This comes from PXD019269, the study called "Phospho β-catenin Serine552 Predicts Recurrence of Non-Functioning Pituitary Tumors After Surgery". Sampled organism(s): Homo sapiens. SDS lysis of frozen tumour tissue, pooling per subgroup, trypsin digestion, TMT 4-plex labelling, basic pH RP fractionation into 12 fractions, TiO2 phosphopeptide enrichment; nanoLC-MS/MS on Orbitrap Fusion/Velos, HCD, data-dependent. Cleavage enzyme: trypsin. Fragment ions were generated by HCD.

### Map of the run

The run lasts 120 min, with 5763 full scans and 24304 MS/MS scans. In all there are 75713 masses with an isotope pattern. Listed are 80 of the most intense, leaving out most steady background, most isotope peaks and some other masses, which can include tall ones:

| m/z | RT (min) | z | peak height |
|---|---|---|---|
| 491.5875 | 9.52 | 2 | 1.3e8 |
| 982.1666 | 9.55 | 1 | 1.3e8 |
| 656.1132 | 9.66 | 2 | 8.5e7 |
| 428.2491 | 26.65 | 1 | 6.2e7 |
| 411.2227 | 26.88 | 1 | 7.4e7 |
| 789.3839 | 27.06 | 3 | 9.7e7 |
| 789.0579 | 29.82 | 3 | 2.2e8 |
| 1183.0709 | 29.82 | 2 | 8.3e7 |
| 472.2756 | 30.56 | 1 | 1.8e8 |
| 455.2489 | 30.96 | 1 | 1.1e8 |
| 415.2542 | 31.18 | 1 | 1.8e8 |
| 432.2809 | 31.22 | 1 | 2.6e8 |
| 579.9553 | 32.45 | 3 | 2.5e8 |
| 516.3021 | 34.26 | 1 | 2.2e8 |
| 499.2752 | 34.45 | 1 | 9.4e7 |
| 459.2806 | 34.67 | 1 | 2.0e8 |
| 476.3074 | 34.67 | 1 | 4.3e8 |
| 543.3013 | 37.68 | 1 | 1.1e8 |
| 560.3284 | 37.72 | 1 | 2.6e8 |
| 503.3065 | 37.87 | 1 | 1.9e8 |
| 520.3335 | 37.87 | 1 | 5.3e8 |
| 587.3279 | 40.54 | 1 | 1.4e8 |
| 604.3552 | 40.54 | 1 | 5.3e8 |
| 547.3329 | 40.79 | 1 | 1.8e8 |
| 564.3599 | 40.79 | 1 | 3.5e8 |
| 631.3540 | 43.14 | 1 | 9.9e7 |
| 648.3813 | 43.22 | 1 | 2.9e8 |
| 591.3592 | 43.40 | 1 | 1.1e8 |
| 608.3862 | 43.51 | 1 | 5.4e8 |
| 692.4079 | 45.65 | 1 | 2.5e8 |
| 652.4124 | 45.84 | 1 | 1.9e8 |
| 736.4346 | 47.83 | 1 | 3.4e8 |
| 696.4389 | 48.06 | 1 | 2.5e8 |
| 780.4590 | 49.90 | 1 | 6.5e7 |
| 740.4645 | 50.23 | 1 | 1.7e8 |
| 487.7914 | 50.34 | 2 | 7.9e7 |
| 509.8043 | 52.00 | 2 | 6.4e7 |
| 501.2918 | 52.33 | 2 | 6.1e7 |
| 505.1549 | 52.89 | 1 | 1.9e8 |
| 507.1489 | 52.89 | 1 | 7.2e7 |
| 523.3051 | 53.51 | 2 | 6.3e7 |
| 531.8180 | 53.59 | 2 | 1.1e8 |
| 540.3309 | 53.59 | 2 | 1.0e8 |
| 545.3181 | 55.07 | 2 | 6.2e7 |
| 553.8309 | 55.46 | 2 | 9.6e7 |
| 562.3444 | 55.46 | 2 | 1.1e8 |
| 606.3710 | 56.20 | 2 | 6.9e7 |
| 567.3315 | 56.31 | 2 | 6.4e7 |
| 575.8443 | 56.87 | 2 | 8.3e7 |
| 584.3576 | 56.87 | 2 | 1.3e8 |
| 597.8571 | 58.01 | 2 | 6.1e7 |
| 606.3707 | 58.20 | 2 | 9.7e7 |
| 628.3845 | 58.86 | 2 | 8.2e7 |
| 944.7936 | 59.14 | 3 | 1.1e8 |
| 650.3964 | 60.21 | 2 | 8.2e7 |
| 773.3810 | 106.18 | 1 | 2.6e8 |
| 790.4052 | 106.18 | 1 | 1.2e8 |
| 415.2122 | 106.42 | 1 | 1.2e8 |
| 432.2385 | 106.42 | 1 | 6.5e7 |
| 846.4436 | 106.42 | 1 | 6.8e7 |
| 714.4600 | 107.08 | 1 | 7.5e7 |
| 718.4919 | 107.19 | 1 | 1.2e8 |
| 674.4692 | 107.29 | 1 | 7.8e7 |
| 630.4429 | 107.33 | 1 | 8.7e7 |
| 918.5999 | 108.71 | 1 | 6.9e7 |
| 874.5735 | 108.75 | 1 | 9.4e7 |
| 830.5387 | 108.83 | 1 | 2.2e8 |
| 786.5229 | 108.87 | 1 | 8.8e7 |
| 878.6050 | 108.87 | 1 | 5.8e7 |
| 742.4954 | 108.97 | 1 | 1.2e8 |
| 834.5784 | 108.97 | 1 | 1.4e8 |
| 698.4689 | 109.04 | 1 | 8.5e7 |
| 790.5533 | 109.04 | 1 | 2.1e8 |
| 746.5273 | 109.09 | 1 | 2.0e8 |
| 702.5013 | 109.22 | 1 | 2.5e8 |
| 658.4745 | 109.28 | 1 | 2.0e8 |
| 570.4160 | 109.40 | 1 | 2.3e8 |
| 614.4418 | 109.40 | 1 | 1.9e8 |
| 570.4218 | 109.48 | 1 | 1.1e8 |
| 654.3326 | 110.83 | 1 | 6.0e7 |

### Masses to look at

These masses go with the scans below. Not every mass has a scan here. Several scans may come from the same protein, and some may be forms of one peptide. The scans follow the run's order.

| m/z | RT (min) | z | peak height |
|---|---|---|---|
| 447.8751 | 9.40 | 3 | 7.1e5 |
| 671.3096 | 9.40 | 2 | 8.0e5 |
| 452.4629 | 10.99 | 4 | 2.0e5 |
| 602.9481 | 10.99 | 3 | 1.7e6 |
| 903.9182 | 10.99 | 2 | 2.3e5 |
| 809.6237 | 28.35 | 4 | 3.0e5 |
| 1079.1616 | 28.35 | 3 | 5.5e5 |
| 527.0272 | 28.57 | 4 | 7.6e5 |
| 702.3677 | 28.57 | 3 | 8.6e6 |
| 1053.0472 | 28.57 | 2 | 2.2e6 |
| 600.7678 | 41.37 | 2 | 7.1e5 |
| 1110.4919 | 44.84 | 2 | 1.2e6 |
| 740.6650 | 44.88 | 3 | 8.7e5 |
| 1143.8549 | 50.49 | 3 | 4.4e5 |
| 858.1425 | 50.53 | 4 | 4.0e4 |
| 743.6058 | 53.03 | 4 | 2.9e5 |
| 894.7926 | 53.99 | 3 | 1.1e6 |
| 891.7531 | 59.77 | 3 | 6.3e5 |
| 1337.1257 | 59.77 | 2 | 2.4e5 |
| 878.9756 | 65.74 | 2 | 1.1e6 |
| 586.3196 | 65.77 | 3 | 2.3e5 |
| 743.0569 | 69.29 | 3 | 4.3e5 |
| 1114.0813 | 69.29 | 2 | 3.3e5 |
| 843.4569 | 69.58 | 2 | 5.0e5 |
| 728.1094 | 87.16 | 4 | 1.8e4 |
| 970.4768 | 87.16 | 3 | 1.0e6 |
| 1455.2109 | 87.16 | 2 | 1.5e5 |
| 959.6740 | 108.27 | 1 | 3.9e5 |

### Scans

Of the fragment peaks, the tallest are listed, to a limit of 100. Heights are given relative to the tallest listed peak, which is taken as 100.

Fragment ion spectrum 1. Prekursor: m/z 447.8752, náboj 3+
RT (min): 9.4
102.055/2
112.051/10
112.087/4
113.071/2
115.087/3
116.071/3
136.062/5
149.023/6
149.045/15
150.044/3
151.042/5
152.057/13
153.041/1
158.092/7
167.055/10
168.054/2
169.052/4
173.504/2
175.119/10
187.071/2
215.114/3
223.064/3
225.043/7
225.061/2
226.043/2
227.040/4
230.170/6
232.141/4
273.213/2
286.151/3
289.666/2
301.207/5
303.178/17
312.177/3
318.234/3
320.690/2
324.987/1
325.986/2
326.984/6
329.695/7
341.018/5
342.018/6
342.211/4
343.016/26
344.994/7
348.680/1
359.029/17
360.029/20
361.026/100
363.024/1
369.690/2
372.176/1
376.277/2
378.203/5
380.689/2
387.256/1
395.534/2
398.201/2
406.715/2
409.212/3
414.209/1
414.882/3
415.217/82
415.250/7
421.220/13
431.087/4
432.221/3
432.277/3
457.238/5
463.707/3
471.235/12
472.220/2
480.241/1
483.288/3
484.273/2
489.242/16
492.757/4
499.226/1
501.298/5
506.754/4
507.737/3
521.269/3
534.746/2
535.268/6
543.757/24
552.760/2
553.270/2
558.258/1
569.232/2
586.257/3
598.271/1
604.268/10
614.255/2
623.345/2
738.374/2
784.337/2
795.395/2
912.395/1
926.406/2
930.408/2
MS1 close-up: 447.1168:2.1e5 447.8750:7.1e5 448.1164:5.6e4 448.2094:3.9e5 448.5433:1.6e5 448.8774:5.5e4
Leading candidate: (+229.16)-ANS(+79.97)RDGEAGR
Probability correct: 0.99
Interpreted peaks:
| m/z | ion |
|---|---|
| 102.06 | E immonium |
| 112.09 | R-NH3 immonium |
| 158.09 | y1-NH3 |
| 175.12 | y1 |
| 215.11 | y2-NH3 |
| 230.17 | whole tag |
| 232.14 | y2 |
| 273.21 | a1 |
| 286.15 | y3-NH3 |
| 301.21 | b1 |
| 303.18 | y3 |
| 320.69 | b4-H3PO4²⁺ |
| 372.18 | y7-NH3²⁺ |
| 378.20 | b5-H3PO4²⁺ |
| 380.69 | y7²⁺ |
| 387.26 | a2 |
| 406.72 | b6-H3PO4²⁺ |
| 414.21 | y4-H2O |
| 415.22 | precursor-H3PO4³⁺ |
| 415.25 | b2 |
| 432.22 | y4 |
| 471.24 | y5-H2O |
| 472.22 | y5-NH3 |
| 484.27 | b3-H3PO4 |
| 489.24 | y5 |
| 506.75 | b8-H3PO4²⁺ |
| 535.27 | b9-H3PO4²⁺ |
| 586.26 | y6-H2O |
| 604.27 | y6 |

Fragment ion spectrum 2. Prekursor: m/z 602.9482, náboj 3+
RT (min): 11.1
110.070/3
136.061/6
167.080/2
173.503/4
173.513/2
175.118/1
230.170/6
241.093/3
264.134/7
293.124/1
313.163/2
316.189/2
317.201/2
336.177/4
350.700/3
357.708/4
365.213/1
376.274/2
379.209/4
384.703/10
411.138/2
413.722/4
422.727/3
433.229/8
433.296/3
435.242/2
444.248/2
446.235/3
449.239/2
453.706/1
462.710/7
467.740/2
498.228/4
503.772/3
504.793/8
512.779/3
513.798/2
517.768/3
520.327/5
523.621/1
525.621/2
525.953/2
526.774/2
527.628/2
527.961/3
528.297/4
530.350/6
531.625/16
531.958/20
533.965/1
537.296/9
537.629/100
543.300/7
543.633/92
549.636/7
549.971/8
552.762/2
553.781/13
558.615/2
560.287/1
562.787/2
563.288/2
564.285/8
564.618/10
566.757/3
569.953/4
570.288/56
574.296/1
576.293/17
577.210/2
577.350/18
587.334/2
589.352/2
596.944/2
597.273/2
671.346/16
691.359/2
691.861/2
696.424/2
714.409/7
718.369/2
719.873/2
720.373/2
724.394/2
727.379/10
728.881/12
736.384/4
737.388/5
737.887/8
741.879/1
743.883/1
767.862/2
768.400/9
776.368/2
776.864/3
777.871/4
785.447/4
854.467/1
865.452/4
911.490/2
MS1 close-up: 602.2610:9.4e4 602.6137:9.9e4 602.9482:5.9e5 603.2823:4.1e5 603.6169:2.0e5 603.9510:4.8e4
Leading candidate: (+229.16)-SASRS(+79.97)GS(+79.97)AHGSGK(+229.16)
Probability correct: 0.85
Alternatives: (+229.16)-SAS(+79.97)RSGS(+79.97)AHGSGK(+229.16) (confidence 0.10)
Interpreted peaks, assuming the first:
| m/z | ion |
|---|---|
| 110.07 | H immonium |
| 230.17 | whole tag |
| 316.19 | b4²⁺ |
| 317.20 | b1 |
| 350.70 | b5-H3PO4²⁺ |
| 357.71 | y5²⁺ |
| 376.27 | y1 |
| 379.21 | b6-H3PO4²⁺ |
| 433.30 | y2 |
| 462.71 | b7-H3PO4²⁺ |
| 498.23 | b8-H3PO4²⁺ |
| 520.33 | y3 |
| 566.76 | b9-H3PO4²⁺ |
| 570.29 | precursor-H3PO4³⁺ |
| 577.35 | y4 |
| 596.94 | precursor-H2O³⁺ |
| 597.27 | precursor-NH3³⁺ |
| 714.41 | y5 |
| 785.45 | y6 |
| 854.47 | y7-H3PO4 |
| 911.49 | y8-H3PO4 |

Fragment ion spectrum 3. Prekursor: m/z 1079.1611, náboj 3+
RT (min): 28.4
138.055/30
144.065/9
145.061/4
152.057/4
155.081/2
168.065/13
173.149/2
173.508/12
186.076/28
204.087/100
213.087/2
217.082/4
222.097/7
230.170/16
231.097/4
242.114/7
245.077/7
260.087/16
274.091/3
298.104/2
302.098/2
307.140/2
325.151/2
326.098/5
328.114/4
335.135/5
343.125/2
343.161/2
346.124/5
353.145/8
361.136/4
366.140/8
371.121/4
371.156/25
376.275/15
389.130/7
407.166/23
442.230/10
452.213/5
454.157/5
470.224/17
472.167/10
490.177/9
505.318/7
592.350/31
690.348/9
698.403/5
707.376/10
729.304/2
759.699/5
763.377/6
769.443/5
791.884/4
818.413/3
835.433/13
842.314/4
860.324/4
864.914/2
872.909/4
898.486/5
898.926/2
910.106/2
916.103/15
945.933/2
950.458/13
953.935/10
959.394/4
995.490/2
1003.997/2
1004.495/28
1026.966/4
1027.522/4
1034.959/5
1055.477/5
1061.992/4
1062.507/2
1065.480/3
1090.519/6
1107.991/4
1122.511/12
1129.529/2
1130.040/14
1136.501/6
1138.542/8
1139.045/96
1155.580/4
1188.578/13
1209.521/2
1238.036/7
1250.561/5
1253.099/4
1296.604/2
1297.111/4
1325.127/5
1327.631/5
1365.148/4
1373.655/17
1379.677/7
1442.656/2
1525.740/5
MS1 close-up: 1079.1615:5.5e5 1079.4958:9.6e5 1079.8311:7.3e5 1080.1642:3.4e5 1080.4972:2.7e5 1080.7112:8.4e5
Leading candidate: SGDETPGSEVPGDK(+229.16)AAEEQGDDQDSEK(+229.16)
Probability correct: 0.99
Interpreted peaks:
| m/z | ion |
|---|---|
| 145.06 | b2 |
| 155.08 | int PG |
| 213.09 | int ET-H2O |
| 217.08 | int SE |
| 230.17 | whole tag |
| 231.10 | int ET |
| 242.11 | int PGS |
| 245.08 | int DE |
| 260.09 | b3 |
| 302.10 | int GDE |
| 328.11 | int DET-H2O |
| 343.16 | int TPGS |
| 346.12 | int DET |
| 361.14 | a4 |
| 371.12 | b4-H2O |
| 371.16 | int PGSE |
| 376.28 | y1 |
| 389.13 | b4 |
| 470.22 | int PGSEV |
| 472.17 | b5-H2O |
| 490.18 | b5 |
| 505.32 | y2 |
| 592.35 | y3 |
| 690.35 | y4-NH3 |
| 698.40 | int PGDK(+229.16)A |
| 707.38 | y4 |
| 769.44 | int PGDK(+229.16)AA |
| 818.41 | y5-NH3 |
| 835.43 | y5 |
| 842.31 | b9-H2O |
| 860.32 | b9 |
| 950.46 | y6 |
| 959.39 | b10 |
| 995.49 | y14-H2O²⁺ |
| 1004.50 | y14²⁺ |
| 1065.48 | y7 |
| 1090.52 | y16²⁺ |
| 1122.51 | y8 |
| 1130.04 | y17-H2O²⁺ |
| 1139.05 | y17²⁺ |
| 1188.58 | y18²⁺ |
| 1250.56 | y9 |
| 1253.10 | y19²⁺ |
| 1325.13 | y21²⁺ |
| 1365.15 | y22-NH3²⁺ |
| 1373.66 | y22²⁺ |

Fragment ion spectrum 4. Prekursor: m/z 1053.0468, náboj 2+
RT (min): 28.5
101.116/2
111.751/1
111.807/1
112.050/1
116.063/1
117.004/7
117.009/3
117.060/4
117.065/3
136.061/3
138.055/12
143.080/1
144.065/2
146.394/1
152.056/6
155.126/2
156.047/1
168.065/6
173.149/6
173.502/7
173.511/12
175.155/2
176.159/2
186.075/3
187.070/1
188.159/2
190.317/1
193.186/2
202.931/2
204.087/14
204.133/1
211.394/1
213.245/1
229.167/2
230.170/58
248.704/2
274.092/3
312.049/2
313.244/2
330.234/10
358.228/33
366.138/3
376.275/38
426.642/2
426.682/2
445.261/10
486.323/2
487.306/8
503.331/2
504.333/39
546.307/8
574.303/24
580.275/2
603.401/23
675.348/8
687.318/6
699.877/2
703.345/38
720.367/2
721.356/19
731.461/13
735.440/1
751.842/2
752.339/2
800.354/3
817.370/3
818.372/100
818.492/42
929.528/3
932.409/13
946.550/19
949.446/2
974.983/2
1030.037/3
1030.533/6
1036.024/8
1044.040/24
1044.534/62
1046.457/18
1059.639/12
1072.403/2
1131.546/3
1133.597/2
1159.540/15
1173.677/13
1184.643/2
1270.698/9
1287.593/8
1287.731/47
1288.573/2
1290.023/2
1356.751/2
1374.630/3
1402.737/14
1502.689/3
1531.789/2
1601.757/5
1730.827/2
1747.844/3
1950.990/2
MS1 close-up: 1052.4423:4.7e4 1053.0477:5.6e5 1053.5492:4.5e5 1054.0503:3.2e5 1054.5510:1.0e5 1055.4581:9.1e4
Leading candidate: (+229.16)-QSEEN(+0.98)NNLQSQVQK(+229.16)
Probability correct: 0.99
Interpreted peaks:
| m/z | ion |
|---|---|
| 230.17 | whole tag |
| 330.23 | a1 |
| 358.23 | b1 |
| 376.28 | y1 |
| 445.26 | b2 |
| 486.32 | y2-H2O |
| 487.31 | y2-NH3 |
| 504.33 | y2 |
| 546.31 | a3 |
| 574.30 | b3 |
| 603.40 | y3 |
| 675.35 | a4 |
| 703.35 | b4 |
| 731.46 | y4 |
| 800.35 | b5-H2O |
| 818.37 | b5 |
| 818.49 | y5 |
| 929.53 | y6-NH3 |
| 932.41 | b6 |
| 946.55 | y6 |
| 1044.04 | precursor-H2O²⁺ |
| 1044.53 | precursor-NH3²⁺ |
| 1046.46 | b7 |
| 1059.64 | y7 |
| 1131.55 | a8 |
| 1159.54 | b8 |
| 1173.68 | y8 |
| 1270.70 | y9-NH3 |
| 1287.59 | b9 |
| 1287.73 | y9 |
| 1374.63 | b10 |
| 1402.74 | y10 |
| 1502.69 | b11 |
| 1531.79 | y11 |
| 1601.76 | b12 |
| 1730.83 | y13-NH3 |

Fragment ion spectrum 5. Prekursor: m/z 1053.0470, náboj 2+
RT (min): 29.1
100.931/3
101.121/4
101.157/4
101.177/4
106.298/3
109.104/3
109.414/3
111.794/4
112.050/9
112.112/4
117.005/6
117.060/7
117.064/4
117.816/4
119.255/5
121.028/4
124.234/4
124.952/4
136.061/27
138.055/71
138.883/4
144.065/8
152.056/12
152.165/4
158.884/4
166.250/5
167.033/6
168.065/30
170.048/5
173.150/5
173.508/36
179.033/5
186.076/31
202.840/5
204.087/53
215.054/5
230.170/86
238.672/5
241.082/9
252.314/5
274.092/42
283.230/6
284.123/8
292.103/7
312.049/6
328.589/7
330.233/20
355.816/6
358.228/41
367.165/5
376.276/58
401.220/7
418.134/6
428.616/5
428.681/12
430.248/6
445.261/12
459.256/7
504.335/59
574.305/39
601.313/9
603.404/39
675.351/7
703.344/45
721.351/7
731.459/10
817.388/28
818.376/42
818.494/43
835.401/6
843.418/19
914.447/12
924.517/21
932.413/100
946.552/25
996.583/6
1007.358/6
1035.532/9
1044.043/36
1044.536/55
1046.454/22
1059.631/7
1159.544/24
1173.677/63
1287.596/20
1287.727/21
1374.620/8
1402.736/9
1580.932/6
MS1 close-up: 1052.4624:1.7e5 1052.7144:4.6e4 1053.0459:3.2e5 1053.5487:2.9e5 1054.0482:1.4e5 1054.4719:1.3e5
Same precursor as scan 4. A modification may sit on another residue here, which would move the fragments between the two sites. Recurring here: that scan's y2, y3, y4, y5, y6, y7, y8 and y10.
Leading candidate: (+229.16)-QSEENN(+0.98)NLQSQVQK(+229.16)
Probability correct: 0.55
Alternatives: (+229.16)-QSEEN(+0.98)NNLQSQVQK(+229.16) (confidence 0.45)
Interpreted peaks, assuming the first:
| m/z | ion |
|---|---|
| 230.17 | whole tag |
| 330.23 | a1 |
| 358.23 | b1 |
| 376.28 | y1 |
| 445.26 | b2 |
| 504.34 | y2 |
| 574.31 | b3 |
| 603.40 | y3 |
| 675.35 | a4 |
| 703.34 | b4 |
| 731.46 | y4 |
| 817.39 | b5 |
| 818.49 | y5 |
| 932.41 | b6 |
| 946.55 | y6 |
| 1044.04 | precursor-H2O²⁺ |
| 1044.54 | precursor-NH3²⁺ |
| 1046.45 | b7 |
| 1059.63 | y7 |
| 1159.54 | b8 |
| 1173.68 | y8 |
| 1287.60 | b9 |
| 1374.62 | b10 |
| 1402.74 | y10 |

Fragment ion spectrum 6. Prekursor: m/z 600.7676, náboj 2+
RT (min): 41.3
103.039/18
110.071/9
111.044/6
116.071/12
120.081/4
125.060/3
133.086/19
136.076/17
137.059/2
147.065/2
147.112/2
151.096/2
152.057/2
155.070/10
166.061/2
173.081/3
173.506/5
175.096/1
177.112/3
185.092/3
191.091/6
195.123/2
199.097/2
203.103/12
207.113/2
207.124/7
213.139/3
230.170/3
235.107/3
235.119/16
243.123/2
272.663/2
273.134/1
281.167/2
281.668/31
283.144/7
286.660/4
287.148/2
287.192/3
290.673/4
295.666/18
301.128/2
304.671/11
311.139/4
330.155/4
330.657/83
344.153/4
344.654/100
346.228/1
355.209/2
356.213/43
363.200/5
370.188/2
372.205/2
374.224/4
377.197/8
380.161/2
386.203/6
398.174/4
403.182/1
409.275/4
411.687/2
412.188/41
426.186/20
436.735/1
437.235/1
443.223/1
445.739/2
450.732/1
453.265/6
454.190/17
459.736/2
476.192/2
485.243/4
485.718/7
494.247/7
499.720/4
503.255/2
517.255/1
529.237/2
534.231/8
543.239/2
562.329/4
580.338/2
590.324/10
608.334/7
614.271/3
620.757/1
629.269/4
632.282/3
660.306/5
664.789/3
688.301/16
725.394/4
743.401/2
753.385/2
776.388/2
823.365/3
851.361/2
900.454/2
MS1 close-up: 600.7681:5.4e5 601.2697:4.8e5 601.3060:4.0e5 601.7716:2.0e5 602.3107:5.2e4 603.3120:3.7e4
Leading candidate: (+229.16)-GS(+79.97)PHYFSP
Probability correct: 0.99
Interpreted peaks:
| m/z | ion |
|---|---|
| 110.07 | H immonium |
| 116.07 | y1 |
| 120.08 | F immonium |
| 136.08 | Y immonium |
| 185.09 | y2-H2O |
| 203.10 | y2 |
| 207.11 | int FS-CO |
| 207.12 | int PH-CO |
| 230.17 | whole tag |
| 235.11 | int FS |
| 235.12 | int PH |
| 273.13 | int HY-CO |
| 283.14 | int YF-CO |
| 287.19 | b1 |
| 295.67 | b4-H3PO4²⁺ |
| 301.13 | int HY |
| 311.14 | int YF |
| 344.65 | b4²⁺ |
| 356.21 | b2-H3PO4 |
| 377.20 | b5-H3PO4²⁺ |
| 380.16 | int YFS-H2O |
| 398.17 | int YFS |
| 426.19 | b5²⁺ |
| 450.73 | b6-H3PO4²⁺ |
| 453.27 | b3-H3PO4 |
| 454.19 | b2 |
| 494.25 | b7-H3PO4²⁺ |
| 499.72 | b6²⁺ |
| 534.23 | b7-H2O²⁺ |
| 543.24 | b7²⁺ |
| 590.32 | b4-H3PO4 |
| 632.28 | y5-H2O |
| 660.31 | a4 |
| 688.30 | b4 |
| 753.39 | b5-H3PO4 |
| 823.37 | a5 |
| 851.36 | b5 |
| 900.45 | b6-H3PO4 |

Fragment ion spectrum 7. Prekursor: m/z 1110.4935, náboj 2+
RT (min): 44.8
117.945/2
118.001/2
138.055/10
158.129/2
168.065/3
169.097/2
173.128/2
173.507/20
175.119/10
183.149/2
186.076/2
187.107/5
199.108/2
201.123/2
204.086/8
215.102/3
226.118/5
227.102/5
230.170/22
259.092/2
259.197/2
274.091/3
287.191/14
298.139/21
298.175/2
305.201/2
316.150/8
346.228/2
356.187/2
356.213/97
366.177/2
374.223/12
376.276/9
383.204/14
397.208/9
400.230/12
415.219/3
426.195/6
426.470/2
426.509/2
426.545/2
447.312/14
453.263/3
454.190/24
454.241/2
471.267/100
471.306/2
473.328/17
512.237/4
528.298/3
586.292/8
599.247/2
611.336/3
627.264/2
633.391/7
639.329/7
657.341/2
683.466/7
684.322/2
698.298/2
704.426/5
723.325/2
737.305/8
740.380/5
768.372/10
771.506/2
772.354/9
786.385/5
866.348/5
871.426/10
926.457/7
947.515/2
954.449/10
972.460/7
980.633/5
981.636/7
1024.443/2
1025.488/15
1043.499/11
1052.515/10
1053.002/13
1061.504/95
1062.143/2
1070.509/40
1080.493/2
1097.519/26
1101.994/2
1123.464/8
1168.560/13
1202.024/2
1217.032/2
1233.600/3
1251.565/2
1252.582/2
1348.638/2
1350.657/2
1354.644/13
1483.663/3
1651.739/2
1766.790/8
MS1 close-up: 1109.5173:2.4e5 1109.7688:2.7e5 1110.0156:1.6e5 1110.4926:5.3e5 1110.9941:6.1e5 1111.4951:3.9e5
Leading candidate: (+229.16)-GS(+79.97)PGEEWAPEVGEDAPQR
Probability correct: 0.99
Interpreted peaks:
| m/z | ion |
|---|---|
| 169.10 | int AP |
| 175.12 | y1 |
| 199.11 | int PE-CO |
| 226.12 | int PQ |
| 227.10 | int PE |
| 230.17 | whole tag |
| 259.09 | int EE |
| 259.20 | a1 |
| 287.19 | b1 |
| 298.14 | int APE |
| 356.21 | b2-H3PO4 |
| 383.20 | y3-NH3 |
| 397.21 | int APEV |
| 400.23 | y3 |
| 426.20 | a2 |
| 453.26 | b3-H3PO4 |
| 454.19 | b2 |
| 454.24 | y4-NH3 |
| 471.27 | y4 |
| 512.24 | int PEVGE |
| 586.29 | y5 |
| 599.25 | int PGEEW |
| 627.26 | int PEVGED |
| 639.33 | b5-H3PO4 |
| 737.31 | b5 |
| 768.37 | b6-H3PO4 |
| 772.35 | y7 |
| 866.35 | b6 |
| 871.43 | y8 |
| 954.45 | b7-H3PO4 |
| 1025.49 | b8-H3PO4 |
| 1061.50 | precursor-H3PO4²⁺ |
| 1080.49 | y10-NH3 |
| 1097.52 | y10 |
| 1123.46 | b8 |
| 1168.56 | y11 |
| 1350.66 | b11-H3PO4 |
| 1354.64 | y12 |
| 1651.74 | b14-H3PO4 |
| 1766.79 | y16 |

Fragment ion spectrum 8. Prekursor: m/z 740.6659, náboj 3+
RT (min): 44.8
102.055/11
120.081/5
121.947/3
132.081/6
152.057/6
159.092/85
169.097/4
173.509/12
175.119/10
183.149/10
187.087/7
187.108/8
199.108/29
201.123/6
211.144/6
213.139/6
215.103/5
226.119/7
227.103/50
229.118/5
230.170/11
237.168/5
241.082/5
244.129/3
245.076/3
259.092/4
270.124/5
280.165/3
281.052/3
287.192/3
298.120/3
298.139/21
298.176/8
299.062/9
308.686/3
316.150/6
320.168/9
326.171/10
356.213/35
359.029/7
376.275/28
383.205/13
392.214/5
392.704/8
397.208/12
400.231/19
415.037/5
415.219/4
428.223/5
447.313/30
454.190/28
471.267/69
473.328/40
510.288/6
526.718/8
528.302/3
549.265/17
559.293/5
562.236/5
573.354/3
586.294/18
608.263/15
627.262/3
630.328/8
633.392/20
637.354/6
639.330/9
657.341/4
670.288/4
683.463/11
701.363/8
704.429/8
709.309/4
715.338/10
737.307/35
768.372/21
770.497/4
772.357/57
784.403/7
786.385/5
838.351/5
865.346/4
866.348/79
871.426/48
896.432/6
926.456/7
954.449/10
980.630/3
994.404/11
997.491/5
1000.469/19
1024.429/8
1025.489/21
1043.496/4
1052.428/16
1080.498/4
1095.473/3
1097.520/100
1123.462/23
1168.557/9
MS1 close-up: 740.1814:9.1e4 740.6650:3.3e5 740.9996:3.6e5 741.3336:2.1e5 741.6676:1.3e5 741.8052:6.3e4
The same neutral mass as scan 7, in a different charge state and at about the same time. Shared peaks include scan 7's y1, y3, y4, y5, y7, y8, y10 and y11.
Leading candidate: (+229.16)-GS(+79.97)PGEEWAPEVGEDAPQR
Probability correct: 0.99
Interpreted peaks:
| m/z | ion |
|---|---|
| 102.06 | E immonium |
| 159.09 | W immonium |
| 169.10 | int AP |
| 175.12 | y1 |
| 199.11 | int PE-CO |
| 201.12 | int EV-CO |
| 226.12 | int PQ |
| 227.10 | int PE |
| 229.12 | int EV |
| 230.17 | whole tag |
| 241.08 | int EE-H2O |
| 245.08 | int ED |
| 259.09 | int EE |
| 287.19 | b1 |
| 298.14 | int APE |
| 326.17 | int PEV |
| 356.21 | b2-H3PO4 |
| 383.21 | y3-NH3 |
| 397.21 | int APEV |
| 400.23 | y3 |
| 454.19 | b2 |
| 471.27 | y4 |
| 510.29 | b4-H3PO4 |
| 549.27 | y10²⁺ |
| 586.29 | y5 |
| 608.26 | b4 |
| 627.26 | int PEVGED |
| 639.33 | b5-H3PO4 |
| 709.31 | a5 |
| 715.34 | y6 |
| 737.31 | b5 |
| 768.37 | b6-H3PO4 |
| 772.36 | y7 |
| 838.35 | a6 |
| 866.35 | b6 |
| 871.43 | y8 |
| 954.45 | b7-H3PO4 |
| 1000.47 | y9 |
| 1024.43 | a7 |
| 1025.49 | b8-H3PO4 |
| 1052.43 | b7 |
| 1080.50 | y10-NH3 |
| 1095.47 | a8 |
| 1097.52 | y10 |
| 1123.46 | b8 |
| 1168.56 | y11 |

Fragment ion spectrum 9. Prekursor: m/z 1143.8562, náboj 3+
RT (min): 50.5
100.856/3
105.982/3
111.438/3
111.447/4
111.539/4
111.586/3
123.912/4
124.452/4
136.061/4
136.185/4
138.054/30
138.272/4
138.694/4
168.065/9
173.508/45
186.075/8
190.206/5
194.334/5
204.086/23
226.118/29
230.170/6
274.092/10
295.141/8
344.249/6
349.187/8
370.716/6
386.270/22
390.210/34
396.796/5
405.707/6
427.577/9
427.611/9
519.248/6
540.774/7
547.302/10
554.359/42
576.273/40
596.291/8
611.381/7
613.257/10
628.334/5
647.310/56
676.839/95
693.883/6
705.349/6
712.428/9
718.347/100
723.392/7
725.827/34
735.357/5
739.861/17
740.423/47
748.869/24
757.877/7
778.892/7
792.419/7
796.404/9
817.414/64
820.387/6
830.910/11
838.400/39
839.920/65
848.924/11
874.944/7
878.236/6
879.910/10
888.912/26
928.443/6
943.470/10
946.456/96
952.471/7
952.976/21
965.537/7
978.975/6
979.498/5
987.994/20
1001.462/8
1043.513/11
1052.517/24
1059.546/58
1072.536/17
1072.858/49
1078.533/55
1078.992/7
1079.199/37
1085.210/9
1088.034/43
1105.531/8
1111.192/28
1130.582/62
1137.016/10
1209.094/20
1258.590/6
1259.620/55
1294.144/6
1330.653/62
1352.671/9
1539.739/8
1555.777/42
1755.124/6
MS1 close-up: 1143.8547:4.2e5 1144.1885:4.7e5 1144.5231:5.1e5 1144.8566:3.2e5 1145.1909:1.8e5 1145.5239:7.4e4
Leading candidate: (+229.16)-RVS(+79.97)GEPQQSGDGSLS(+79.97)PQAEAIEVAAGESAGR
Probability correct: 0.99
Interpreted peaks:
| m/z | ion |
|---|---|
| 226.12 | int PQ |
| 230.17 | whole tag |
| 370.72 | b5-H3PO4²⁺ |
| 386.27 | b1 |
| 390.21 | y4 |
| 519.25 | y5 |
| 547.30 | b8-H3PO4²⁺ |
| 554.36 | b3-H3PO4 |
| 576.27 | y6 |
| 596.29 | b8²⁺ |
| 611.38 | b4-H3PO4 |
| 613.26 | int PQQSGD |
| 647.31 | y7 |
| 676.84 | b11-H3PO4²⁺ |
| 705.35 | b12-H3PO4²⁺ |
| 718.35 | y8 |
| 725.83 | b11²⁺ |
| 740.42 | b5-H3PO4 |
| 748.87 | b13-H3PO4²⁺ |
| 817.41 | y9 |
| 820.39 | b5-H2O |
| 838.40 | b5 |
| 888.91 | b15-H3PO4²⁺ |
| 928.44 | y10-H2O |
| 946.46 | y10 |
| 965.54 | b7-H3PO4 |
| 1001.46 | b17-H3PO4²⁺ |
| 1059.55 | y11 |
| 1111.19 | precursor-H3PO4³⁺ |
| 1130.58 | y12 |
| 1137.02 | b20-H3PO4²⁺ |
| 1259.62 | y13 |
| 1330.65 | y14 |
| 1352.67 | b11-H3PO4 |
| 1555.78 | y16 |

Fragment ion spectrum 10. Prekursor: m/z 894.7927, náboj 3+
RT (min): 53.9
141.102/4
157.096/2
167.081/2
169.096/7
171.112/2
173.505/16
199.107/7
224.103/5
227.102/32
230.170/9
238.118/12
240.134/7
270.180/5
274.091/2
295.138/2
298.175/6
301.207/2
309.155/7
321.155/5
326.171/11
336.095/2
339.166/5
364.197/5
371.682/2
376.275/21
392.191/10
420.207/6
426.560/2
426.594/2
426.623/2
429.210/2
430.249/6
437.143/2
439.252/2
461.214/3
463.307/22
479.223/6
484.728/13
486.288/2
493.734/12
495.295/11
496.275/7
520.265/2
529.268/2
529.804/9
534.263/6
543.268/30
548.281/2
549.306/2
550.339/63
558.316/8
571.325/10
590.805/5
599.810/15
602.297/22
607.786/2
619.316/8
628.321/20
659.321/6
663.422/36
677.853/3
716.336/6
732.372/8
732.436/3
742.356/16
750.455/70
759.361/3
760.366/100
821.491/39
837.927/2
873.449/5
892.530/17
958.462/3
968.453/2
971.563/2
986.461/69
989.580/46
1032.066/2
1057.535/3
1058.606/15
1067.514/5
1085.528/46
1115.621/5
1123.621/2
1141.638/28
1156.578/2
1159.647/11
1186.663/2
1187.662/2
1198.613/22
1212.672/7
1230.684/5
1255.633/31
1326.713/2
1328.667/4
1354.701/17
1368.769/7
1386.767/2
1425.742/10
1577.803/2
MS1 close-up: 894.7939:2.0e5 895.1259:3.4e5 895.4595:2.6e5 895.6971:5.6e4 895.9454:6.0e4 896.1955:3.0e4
Leading candidate: (+229.16)-AEGDGTPEVLGVATS(+79.97)PAASLSSK(+229.16)
Probability correct: 0.99
Interpreted peaks:
| m/z | ion |
|---|---|
| 141.10 | int PA-CO |
| 157.10 | int GV |
| 169.10 | int PA |
| 171.11 | int LG |
| 199.11 | int TP |
| 227.10 | int PE |
| 230.17 | whole tag |
| 240.13 | int PAA |
| 270.18 | int VLG |
| 301.21 | b1 |
| 326.17 | int PEV |
| 336.10 | int S(+79.97)PA |
| 376.28 | y1 |
| 430.25 | b2 |
| 437.14 | int ATS(+79.97)P |
| 439.25 | int PEVL |
| 463.31 | y2 |
| 486.29 | y8-H2O²⁺ |
| 495.30 | y8²⁺ |
| 496.28 | int PEVLG |
| 529.80 | y9-H3PO4²⁺ |
| 550.34 | y3 |
| 602.30 | b4 |
| 659.32 | b5 |
| 663.42 | y4 |
| 732.37 | a6 |
| 742.36 | b6-H2O |
| 750.46 | y5 |
| 760.37 | b6 |
| 821.49 | y6 |
| 892.53 | y7 |
| 958.46 | a8 |
| 968.45 | b8-H2O |
| 971.56 | y8-H2O |
| 986.46 | b8 |
| 989.58 | y8 |
| 1057.54 | a9 |
| 1058.61 | y9-H3PO4 |
| 1067.51 | b9-H2O |
| 1085.53 | b9 |
| 1156.58 | y9 |
| 1159.65 | y10-H3PO4 |
| 1198.61 | b10 |
| 1230.68 | y11-H3PO4 |
| 1255.63 | b11 |
| 1326.71 | a12 |
| 1328.67 | y11 |
| 1354.70 | b12 |
| 1386.77 | y13-H3PO4 |
| 1425.74 | b13 |

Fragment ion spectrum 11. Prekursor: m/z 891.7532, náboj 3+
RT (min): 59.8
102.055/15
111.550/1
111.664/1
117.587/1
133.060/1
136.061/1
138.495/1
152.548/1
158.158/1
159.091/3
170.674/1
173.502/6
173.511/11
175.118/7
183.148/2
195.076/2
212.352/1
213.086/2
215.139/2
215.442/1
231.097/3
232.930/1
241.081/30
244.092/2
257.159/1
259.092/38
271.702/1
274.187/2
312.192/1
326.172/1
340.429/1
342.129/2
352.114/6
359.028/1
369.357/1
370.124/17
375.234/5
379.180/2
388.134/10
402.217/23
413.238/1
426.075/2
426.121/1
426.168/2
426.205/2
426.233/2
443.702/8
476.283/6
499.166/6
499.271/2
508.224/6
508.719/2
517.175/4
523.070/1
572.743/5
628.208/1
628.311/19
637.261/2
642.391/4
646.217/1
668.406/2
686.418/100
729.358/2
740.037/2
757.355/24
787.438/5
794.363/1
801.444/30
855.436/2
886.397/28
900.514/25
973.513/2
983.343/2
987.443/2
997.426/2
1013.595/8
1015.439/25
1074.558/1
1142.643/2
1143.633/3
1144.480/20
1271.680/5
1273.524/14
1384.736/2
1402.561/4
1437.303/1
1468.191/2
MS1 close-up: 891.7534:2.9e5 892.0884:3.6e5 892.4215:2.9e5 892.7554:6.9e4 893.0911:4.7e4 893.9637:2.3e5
Leading candidate: (+229.16)-GDPEEEEEEEEELVDPLTTVR
Probability correct: 0.99
Interpreted peaks:
| m/z | ion |
|---|---|
| 102.06 | E immonium |
| 175.12 | y1 |
| 213.09 | int DP |
| 215.14 | int LT |
| 231.10 | int EE-CO |
| 241.08 | int EE-H2O |
| 257.16 | y2-NH3 |
| 259.09 | int EE |
| 274.19 | y2 |
| 312.19 | int PLT |
| 326.17 | int DPL |
| 342.13 | int DPE |
| 370.12 | int EEE-H2O |
| 375.23 | y3 |
| 388.13 | int EEE |
| 402.22 | b2 |
| 413.24 | int PLTT |
| 476.28 | y4 |
| 499.27 | b3 |
| 517.18 | int EEEE |
| 628.31 | b4 |
| 668.41 | y6-H2O |
| 686.42 | y6 |
| 729.36 | a5 |
| 757.36 | b5 |
| 801.44 | y7 |
| 886.40 | b6 |
| 900.51 | y8 |
| 987.44 | a7 |
| 997.43 | b7-H2O |
| 1013.60 | y9 |
| 1015.44 | b7 |
| 1142.64 | y10 |
| 1144.48 | b8 |
| 1271.68 | y11 |
| 1273.52 | b9 |
| 1402.56 | b10 |

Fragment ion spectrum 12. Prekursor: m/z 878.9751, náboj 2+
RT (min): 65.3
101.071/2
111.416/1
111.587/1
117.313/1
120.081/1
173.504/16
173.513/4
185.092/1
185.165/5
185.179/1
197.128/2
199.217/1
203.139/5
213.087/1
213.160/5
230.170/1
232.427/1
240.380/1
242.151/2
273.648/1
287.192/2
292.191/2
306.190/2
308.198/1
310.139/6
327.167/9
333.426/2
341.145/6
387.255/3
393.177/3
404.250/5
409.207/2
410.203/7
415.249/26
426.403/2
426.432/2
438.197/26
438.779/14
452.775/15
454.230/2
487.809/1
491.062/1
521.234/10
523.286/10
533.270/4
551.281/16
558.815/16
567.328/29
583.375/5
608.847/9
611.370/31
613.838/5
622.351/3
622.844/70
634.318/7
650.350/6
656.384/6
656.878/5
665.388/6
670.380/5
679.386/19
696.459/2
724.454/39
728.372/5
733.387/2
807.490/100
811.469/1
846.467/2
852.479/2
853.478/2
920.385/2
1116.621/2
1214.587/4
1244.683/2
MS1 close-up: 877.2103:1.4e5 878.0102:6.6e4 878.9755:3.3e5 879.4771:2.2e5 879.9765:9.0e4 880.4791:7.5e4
Leading candidate: (+229.16)-GQPVLT(+79.97)PPDQLVIA
Probability correct: 0.99
Interpreted peaks:
| m/z | ion |
|---|---|
| 101.07 | Q immonium |
| 203.14 | y2 |
| 230.17 | whole tag |
| 287.19 | b1 |
| 310.14 | int PPD |
| 341.15 | int PDQ |
| 387.26 | a2 |
| 415.25 | b2 |
| 438.20 | int PPDQ |
| 454.23 | int PDQL |
| 551.28 | int PPDQL |
| 583.38 | a4 |
| 611.37 | b4 |
| 650.35 | int PPDQLV |
| 696.46 | a5 |
| 724.45 | b5 |
| 807.49 | b6-H3PO4 |
| 852.48 | y8 |
| 853.48 | y8 13C |
| 1116.62 | b9-H3PO4 |
| 1244.68 | b10-H3PO4 |

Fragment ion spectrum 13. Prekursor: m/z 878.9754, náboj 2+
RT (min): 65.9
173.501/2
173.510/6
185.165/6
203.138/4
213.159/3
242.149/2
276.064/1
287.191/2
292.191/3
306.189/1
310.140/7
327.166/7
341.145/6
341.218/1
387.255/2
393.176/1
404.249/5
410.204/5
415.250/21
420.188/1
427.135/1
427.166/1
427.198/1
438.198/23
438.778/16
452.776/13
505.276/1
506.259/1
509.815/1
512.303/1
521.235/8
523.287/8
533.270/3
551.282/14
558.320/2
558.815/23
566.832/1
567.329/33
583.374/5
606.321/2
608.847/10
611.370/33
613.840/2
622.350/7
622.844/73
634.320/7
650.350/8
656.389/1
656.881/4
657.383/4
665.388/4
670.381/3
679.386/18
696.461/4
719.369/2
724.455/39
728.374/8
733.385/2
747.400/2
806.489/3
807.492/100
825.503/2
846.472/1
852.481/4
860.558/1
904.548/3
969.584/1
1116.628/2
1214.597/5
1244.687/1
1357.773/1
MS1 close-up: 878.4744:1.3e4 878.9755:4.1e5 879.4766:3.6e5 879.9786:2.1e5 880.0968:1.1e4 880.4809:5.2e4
The same precursor as scan 12. Shared peaks include scan 12's b1, b2, b4, b5, y2 and y8.
Leading candidate: (+229.16)-GQPVLT(+79.97)PPDQLVIA
Probability correct: 0.99
Interpreted peaks:
| m/z | ion |
|---|---|
| 203.14 | y2 |
| 287.19 | b1 |
| 310.14 | int PPD |
| 341.15 | int PDQ |
| 341.22 | int QLV |
| 387.26 | a2 |
| 415.25 | b2 |
| 438.20 | int PPDQ |
| 512.30 | b3 |
| 551.28 | int PPDQL |
| 583.37 | a4 |
| 611.37 | b4 |
| 650.35 | int PPDQLV |
| 696.46 | a5 |
| 724.46 | b5 |
| 807.49 | b6-H3PO4 |
| 852.48 | y8 |
| 904.55 | b7-H3PO4 |
| 1116.63 | b9-H3PO4 |
| 1214.60 | b9 |
| 1244.69 | b10-H3PO4 |
| 1357.77 | b11-H3PO4 |

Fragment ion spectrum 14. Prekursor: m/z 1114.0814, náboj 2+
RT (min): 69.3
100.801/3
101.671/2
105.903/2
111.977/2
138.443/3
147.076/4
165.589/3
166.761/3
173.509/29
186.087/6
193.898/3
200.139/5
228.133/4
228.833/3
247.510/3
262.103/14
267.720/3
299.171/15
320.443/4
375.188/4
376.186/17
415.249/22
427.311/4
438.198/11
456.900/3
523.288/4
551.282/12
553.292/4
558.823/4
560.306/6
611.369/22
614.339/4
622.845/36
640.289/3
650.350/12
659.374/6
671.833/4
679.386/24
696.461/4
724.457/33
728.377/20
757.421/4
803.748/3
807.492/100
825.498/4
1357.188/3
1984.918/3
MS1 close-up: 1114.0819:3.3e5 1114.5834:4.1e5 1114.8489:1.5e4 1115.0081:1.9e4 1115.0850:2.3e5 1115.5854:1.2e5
Against scan 13, this peptide measures about 470.21 Da heavier. Recurring here: scan 13's b2, b4 and b5.
Leading candidate: (+229.16)-GQPVLT(+79.97)PPDQLVIANIDQ
Probability correct: 0.90
Interpreted peaks:
| m/z | ion |
|---|---|
| 147.08 | y1 |
| 186.09 | int AN |
| 200.14 | int NI-CO |
| 228.13 | int NI |
| 262.10 | y2 |
| 299.17 | int IAN |
| 375.19 | y3 |
| 415.25 | b2 |
| 438.20 | int PPDQ |
| 551.28 | int PPDQL |
| 611.37 | b4 |
| 650.35 | int PPDQLV |
| 696.46 | a5 |
| 724.46 | b5 |
| 807.49 | b6-H3PO4 |

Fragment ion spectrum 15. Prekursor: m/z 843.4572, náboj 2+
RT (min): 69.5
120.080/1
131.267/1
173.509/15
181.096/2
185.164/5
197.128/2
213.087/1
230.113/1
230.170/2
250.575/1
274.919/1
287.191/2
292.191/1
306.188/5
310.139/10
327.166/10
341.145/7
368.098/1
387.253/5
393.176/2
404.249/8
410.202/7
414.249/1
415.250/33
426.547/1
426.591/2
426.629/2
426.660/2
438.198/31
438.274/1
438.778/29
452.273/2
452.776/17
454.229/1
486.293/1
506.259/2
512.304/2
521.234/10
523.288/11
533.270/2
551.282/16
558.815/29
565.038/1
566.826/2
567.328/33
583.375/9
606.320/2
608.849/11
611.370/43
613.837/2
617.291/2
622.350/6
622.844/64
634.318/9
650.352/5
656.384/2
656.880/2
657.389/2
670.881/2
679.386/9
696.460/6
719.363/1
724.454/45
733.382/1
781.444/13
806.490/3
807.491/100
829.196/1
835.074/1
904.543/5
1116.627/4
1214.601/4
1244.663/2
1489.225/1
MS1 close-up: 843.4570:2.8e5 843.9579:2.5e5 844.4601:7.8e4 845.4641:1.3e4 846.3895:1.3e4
Relative to scan 12, the neutral mass is about 71.04 Da lighter. The peaks in common include that scan's b1, b2, b4 and b5. Shifted by that mass: that scan's y8 to 781.44 (y7 here).
Leading candidate: (+229.16)-GQPVLT(+79.97)PPDQLVI
Probability correct: 0.99
Interpreted peaks:
| m/z | ion |
|---|---|
| 230.17 | whole tag |
| 287.19 | b1 |
| 310.14 | int PPD |
| 341.15 | int PDQ |
| 387.25 | a2 |
| 415.25 | b2 |
| 438.20 | int PPDQ |
| 438.27 | int QPVL |
| 454.23 | int PDQL |
| 512.30 | b3 |
| 551.28 | int PPDQL |
| 583.38 | a4 |
| 611.37 | b4 |
| 650.35 | int PPDQLV |
| 696.46 | a5 |
| 724.45 | b5 |
| 781.44 | y7 |
| 807.49 | b6-H3PO4 |
| 904.54 | b7-H3PO4 |
| 1116.63 | b9-H3PO4 |
| 1214.60 | b9 |

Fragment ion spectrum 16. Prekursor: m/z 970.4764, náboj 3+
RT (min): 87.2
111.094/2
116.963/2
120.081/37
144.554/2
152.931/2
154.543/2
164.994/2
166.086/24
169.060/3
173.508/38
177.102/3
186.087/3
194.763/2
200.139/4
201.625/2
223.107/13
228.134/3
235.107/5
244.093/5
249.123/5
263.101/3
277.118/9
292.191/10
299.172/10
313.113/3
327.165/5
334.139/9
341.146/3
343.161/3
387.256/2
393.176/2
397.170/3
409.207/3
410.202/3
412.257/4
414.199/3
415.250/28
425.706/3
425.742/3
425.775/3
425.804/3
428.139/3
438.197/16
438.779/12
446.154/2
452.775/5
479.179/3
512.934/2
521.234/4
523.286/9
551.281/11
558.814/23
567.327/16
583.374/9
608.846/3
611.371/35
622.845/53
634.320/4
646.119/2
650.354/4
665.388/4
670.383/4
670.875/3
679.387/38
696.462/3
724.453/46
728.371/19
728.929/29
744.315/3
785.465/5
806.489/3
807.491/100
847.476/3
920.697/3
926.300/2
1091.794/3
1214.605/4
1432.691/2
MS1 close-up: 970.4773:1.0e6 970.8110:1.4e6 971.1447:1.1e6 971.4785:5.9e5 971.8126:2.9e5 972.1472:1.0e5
Against scan 14, this peptide measures about 682.26 Da heavier. The peaks in common include that scan's b2, b4 and b5.
Leading candidate: (+229.16)-GQPVLT(+79.97)PPDQLVIANIDQSDFEGF
Probability correct: 0.90
Interpreted peaks:
| m/z | ion |
|---|---|
| 120.08 | F immonium |
| 166.09 | y1 |
| 223.11 | y2 |
| 299.17 | int IAN |
| 334.14 | y3-H2O |
| 341.15 | int PDQ |
| 343.16 | int NID |
| 387.26 | a2 |
| 412.26 | int IANI |
| 414.20 | int ANID |
| 415.25 | b2 |
| 438.20 | int PPDQ |
| 446.15 | int DQSD |
| 479.18 | int SDFE |
| 551.28 | int PPDQL |
| 583.37 | a4 |
| 611.37 | b4 |
| 650.35 | int PPDQLV |
| 696.46 | a5 |
| 724.45 | b5 |
| 807.49 | b6-H3PO4 |
| 1214.61 | b9 |

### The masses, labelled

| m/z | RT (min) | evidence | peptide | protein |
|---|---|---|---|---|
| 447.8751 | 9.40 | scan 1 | (+229.16)-ANS(+79.97)RDGEAGR | ARHGEF2 |
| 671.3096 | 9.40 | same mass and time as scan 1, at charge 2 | (+229.16)-ANS(+79.97)RDGEAGR | ARHGEF2 |
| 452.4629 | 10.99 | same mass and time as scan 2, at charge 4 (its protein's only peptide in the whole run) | (+229.16)-SASRS(+79.97)GS(+79.97)AHGSGK(+229.16) (site uncertain) | TRA2B (rests on one peptide) |
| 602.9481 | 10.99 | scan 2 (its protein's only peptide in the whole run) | (+229.16)-SASRS(+79.97)GS(+79.97)AHGSGK(+229.16) (site uncertain) | TRA2B (rests on one peptide) |
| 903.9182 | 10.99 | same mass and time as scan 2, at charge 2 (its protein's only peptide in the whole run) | (+229.16)-SASRS(+79.97)GS(+79.97)AHGSGK(+229.16) (site uncertain) | TRA2B (rests on one peptide) |
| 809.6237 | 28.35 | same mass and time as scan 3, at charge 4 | SGDETPGSEVPGDK(+229.16)AAEEQGDDQDSEK(+229.16) | HNRNPUL2 |
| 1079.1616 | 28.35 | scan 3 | SGDETPGSEVPGDK(+229.16)AAEEQGDDQDSEK(+229.16) | HNRNPUL2 |
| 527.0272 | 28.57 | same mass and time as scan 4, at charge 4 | (+229.16)-QSEEN(+0.98)NNLQSQVQK(+229.16) | PEG10 (or a close relative) |
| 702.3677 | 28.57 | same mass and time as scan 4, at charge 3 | (+229.16)-QSEEN(+0.98)NNLQSQVQK(+229.16) | PEG10 (or a close relative) |
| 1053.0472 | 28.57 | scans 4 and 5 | (+229.16)-QSEEN(+0.98)NNLQSQVQK(+229.16) | PEG10 (or a close relative) |
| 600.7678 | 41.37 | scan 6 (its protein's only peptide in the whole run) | (+229.16)-GS(+79.97)PHYFSP | SRSF9 (rests on one peptide) |
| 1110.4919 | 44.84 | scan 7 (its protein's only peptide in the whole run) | (+229.16)-GS(+79.97)PGEEWAPEVGEDAPQR | FMN2 (rests on one peptide) |
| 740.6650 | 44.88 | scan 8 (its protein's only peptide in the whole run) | (+229.16)-GS(+79.97)PGEEWAPEVGEDAPQR | FMN2 (rests on one peptide) |
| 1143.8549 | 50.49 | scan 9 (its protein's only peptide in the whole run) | (+229.16)-RVS(+79.97)GEPQQSGDGSLS(+79.97)PQAEAIEVAAGESAGR | CLIC6 (rests on one peptide) |
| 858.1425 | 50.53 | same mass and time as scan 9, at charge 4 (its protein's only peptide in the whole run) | (+229.16)-RVS(+79.97)GEPQQSGDGSLS(+79.97)PQAEAIEVAAGESAGR | CLIC6 (rests on one peptide) |
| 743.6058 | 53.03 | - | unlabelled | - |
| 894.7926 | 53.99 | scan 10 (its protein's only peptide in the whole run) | (+229.16)-AEGDGTPEVLGVATS(+79.97)PAASLSSK(+229.16) | SIX6 (rests on one peptide) |
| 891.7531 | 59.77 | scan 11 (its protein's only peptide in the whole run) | (+229.16)-GDPEEEEEEEEELVDPLTTVR | UQCRHL (or a close relative) (rests on one peptide) |
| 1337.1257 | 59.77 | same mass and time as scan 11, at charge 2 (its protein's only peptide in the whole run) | (+229.16)-GDPEEEEEEEEELVDPLTTVR | UQCRHL (or a close relative) (rests on one peptide) |
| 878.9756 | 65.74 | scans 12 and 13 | (+229.16)-GQPVLT(+79.97)PPDQLVIA | PRKCA |
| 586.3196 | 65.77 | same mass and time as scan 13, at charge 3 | (+229.16)-GQPVLT(+79.97)PPDQLVIA | PRKCA |
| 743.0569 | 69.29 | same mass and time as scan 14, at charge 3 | (+229.16)-GQPVLT(+79.97)PPDQLVIANIDQ | PRKCA |
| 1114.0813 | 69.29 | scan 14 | (+229.16)-GQPVLT(+79.97)PPDQLVIANIDQ | PRKCA |
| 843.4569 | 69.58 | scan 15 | (+229.16)-GQPVLT(+79.97)PPDQLVI | PRKCA |
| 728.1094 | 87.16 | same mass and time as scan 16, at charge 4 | (+229.16)-GQPVLT(+79.97)PPDQLVIANIDQSDFEGF | PRKCA |
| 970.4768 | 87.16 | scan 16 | (+229.16)-GQPVLT(+79.97)PPDQLVIANIDQSDFEGF | PRKCA |
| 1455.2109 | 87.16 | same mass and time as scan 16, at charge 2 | (+229.16)-GQPVLT(+79.97)PPDQLVIANIDQSDFEGF | PRKCA |
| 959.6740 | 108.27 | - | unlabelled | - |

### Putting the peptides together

- Scans 12, 13, 14, 15 and 16: 4 peptides of Protein kinase C alpha type (PRKCA, P17252). These scans cover residues 633-656 of its 672 residues.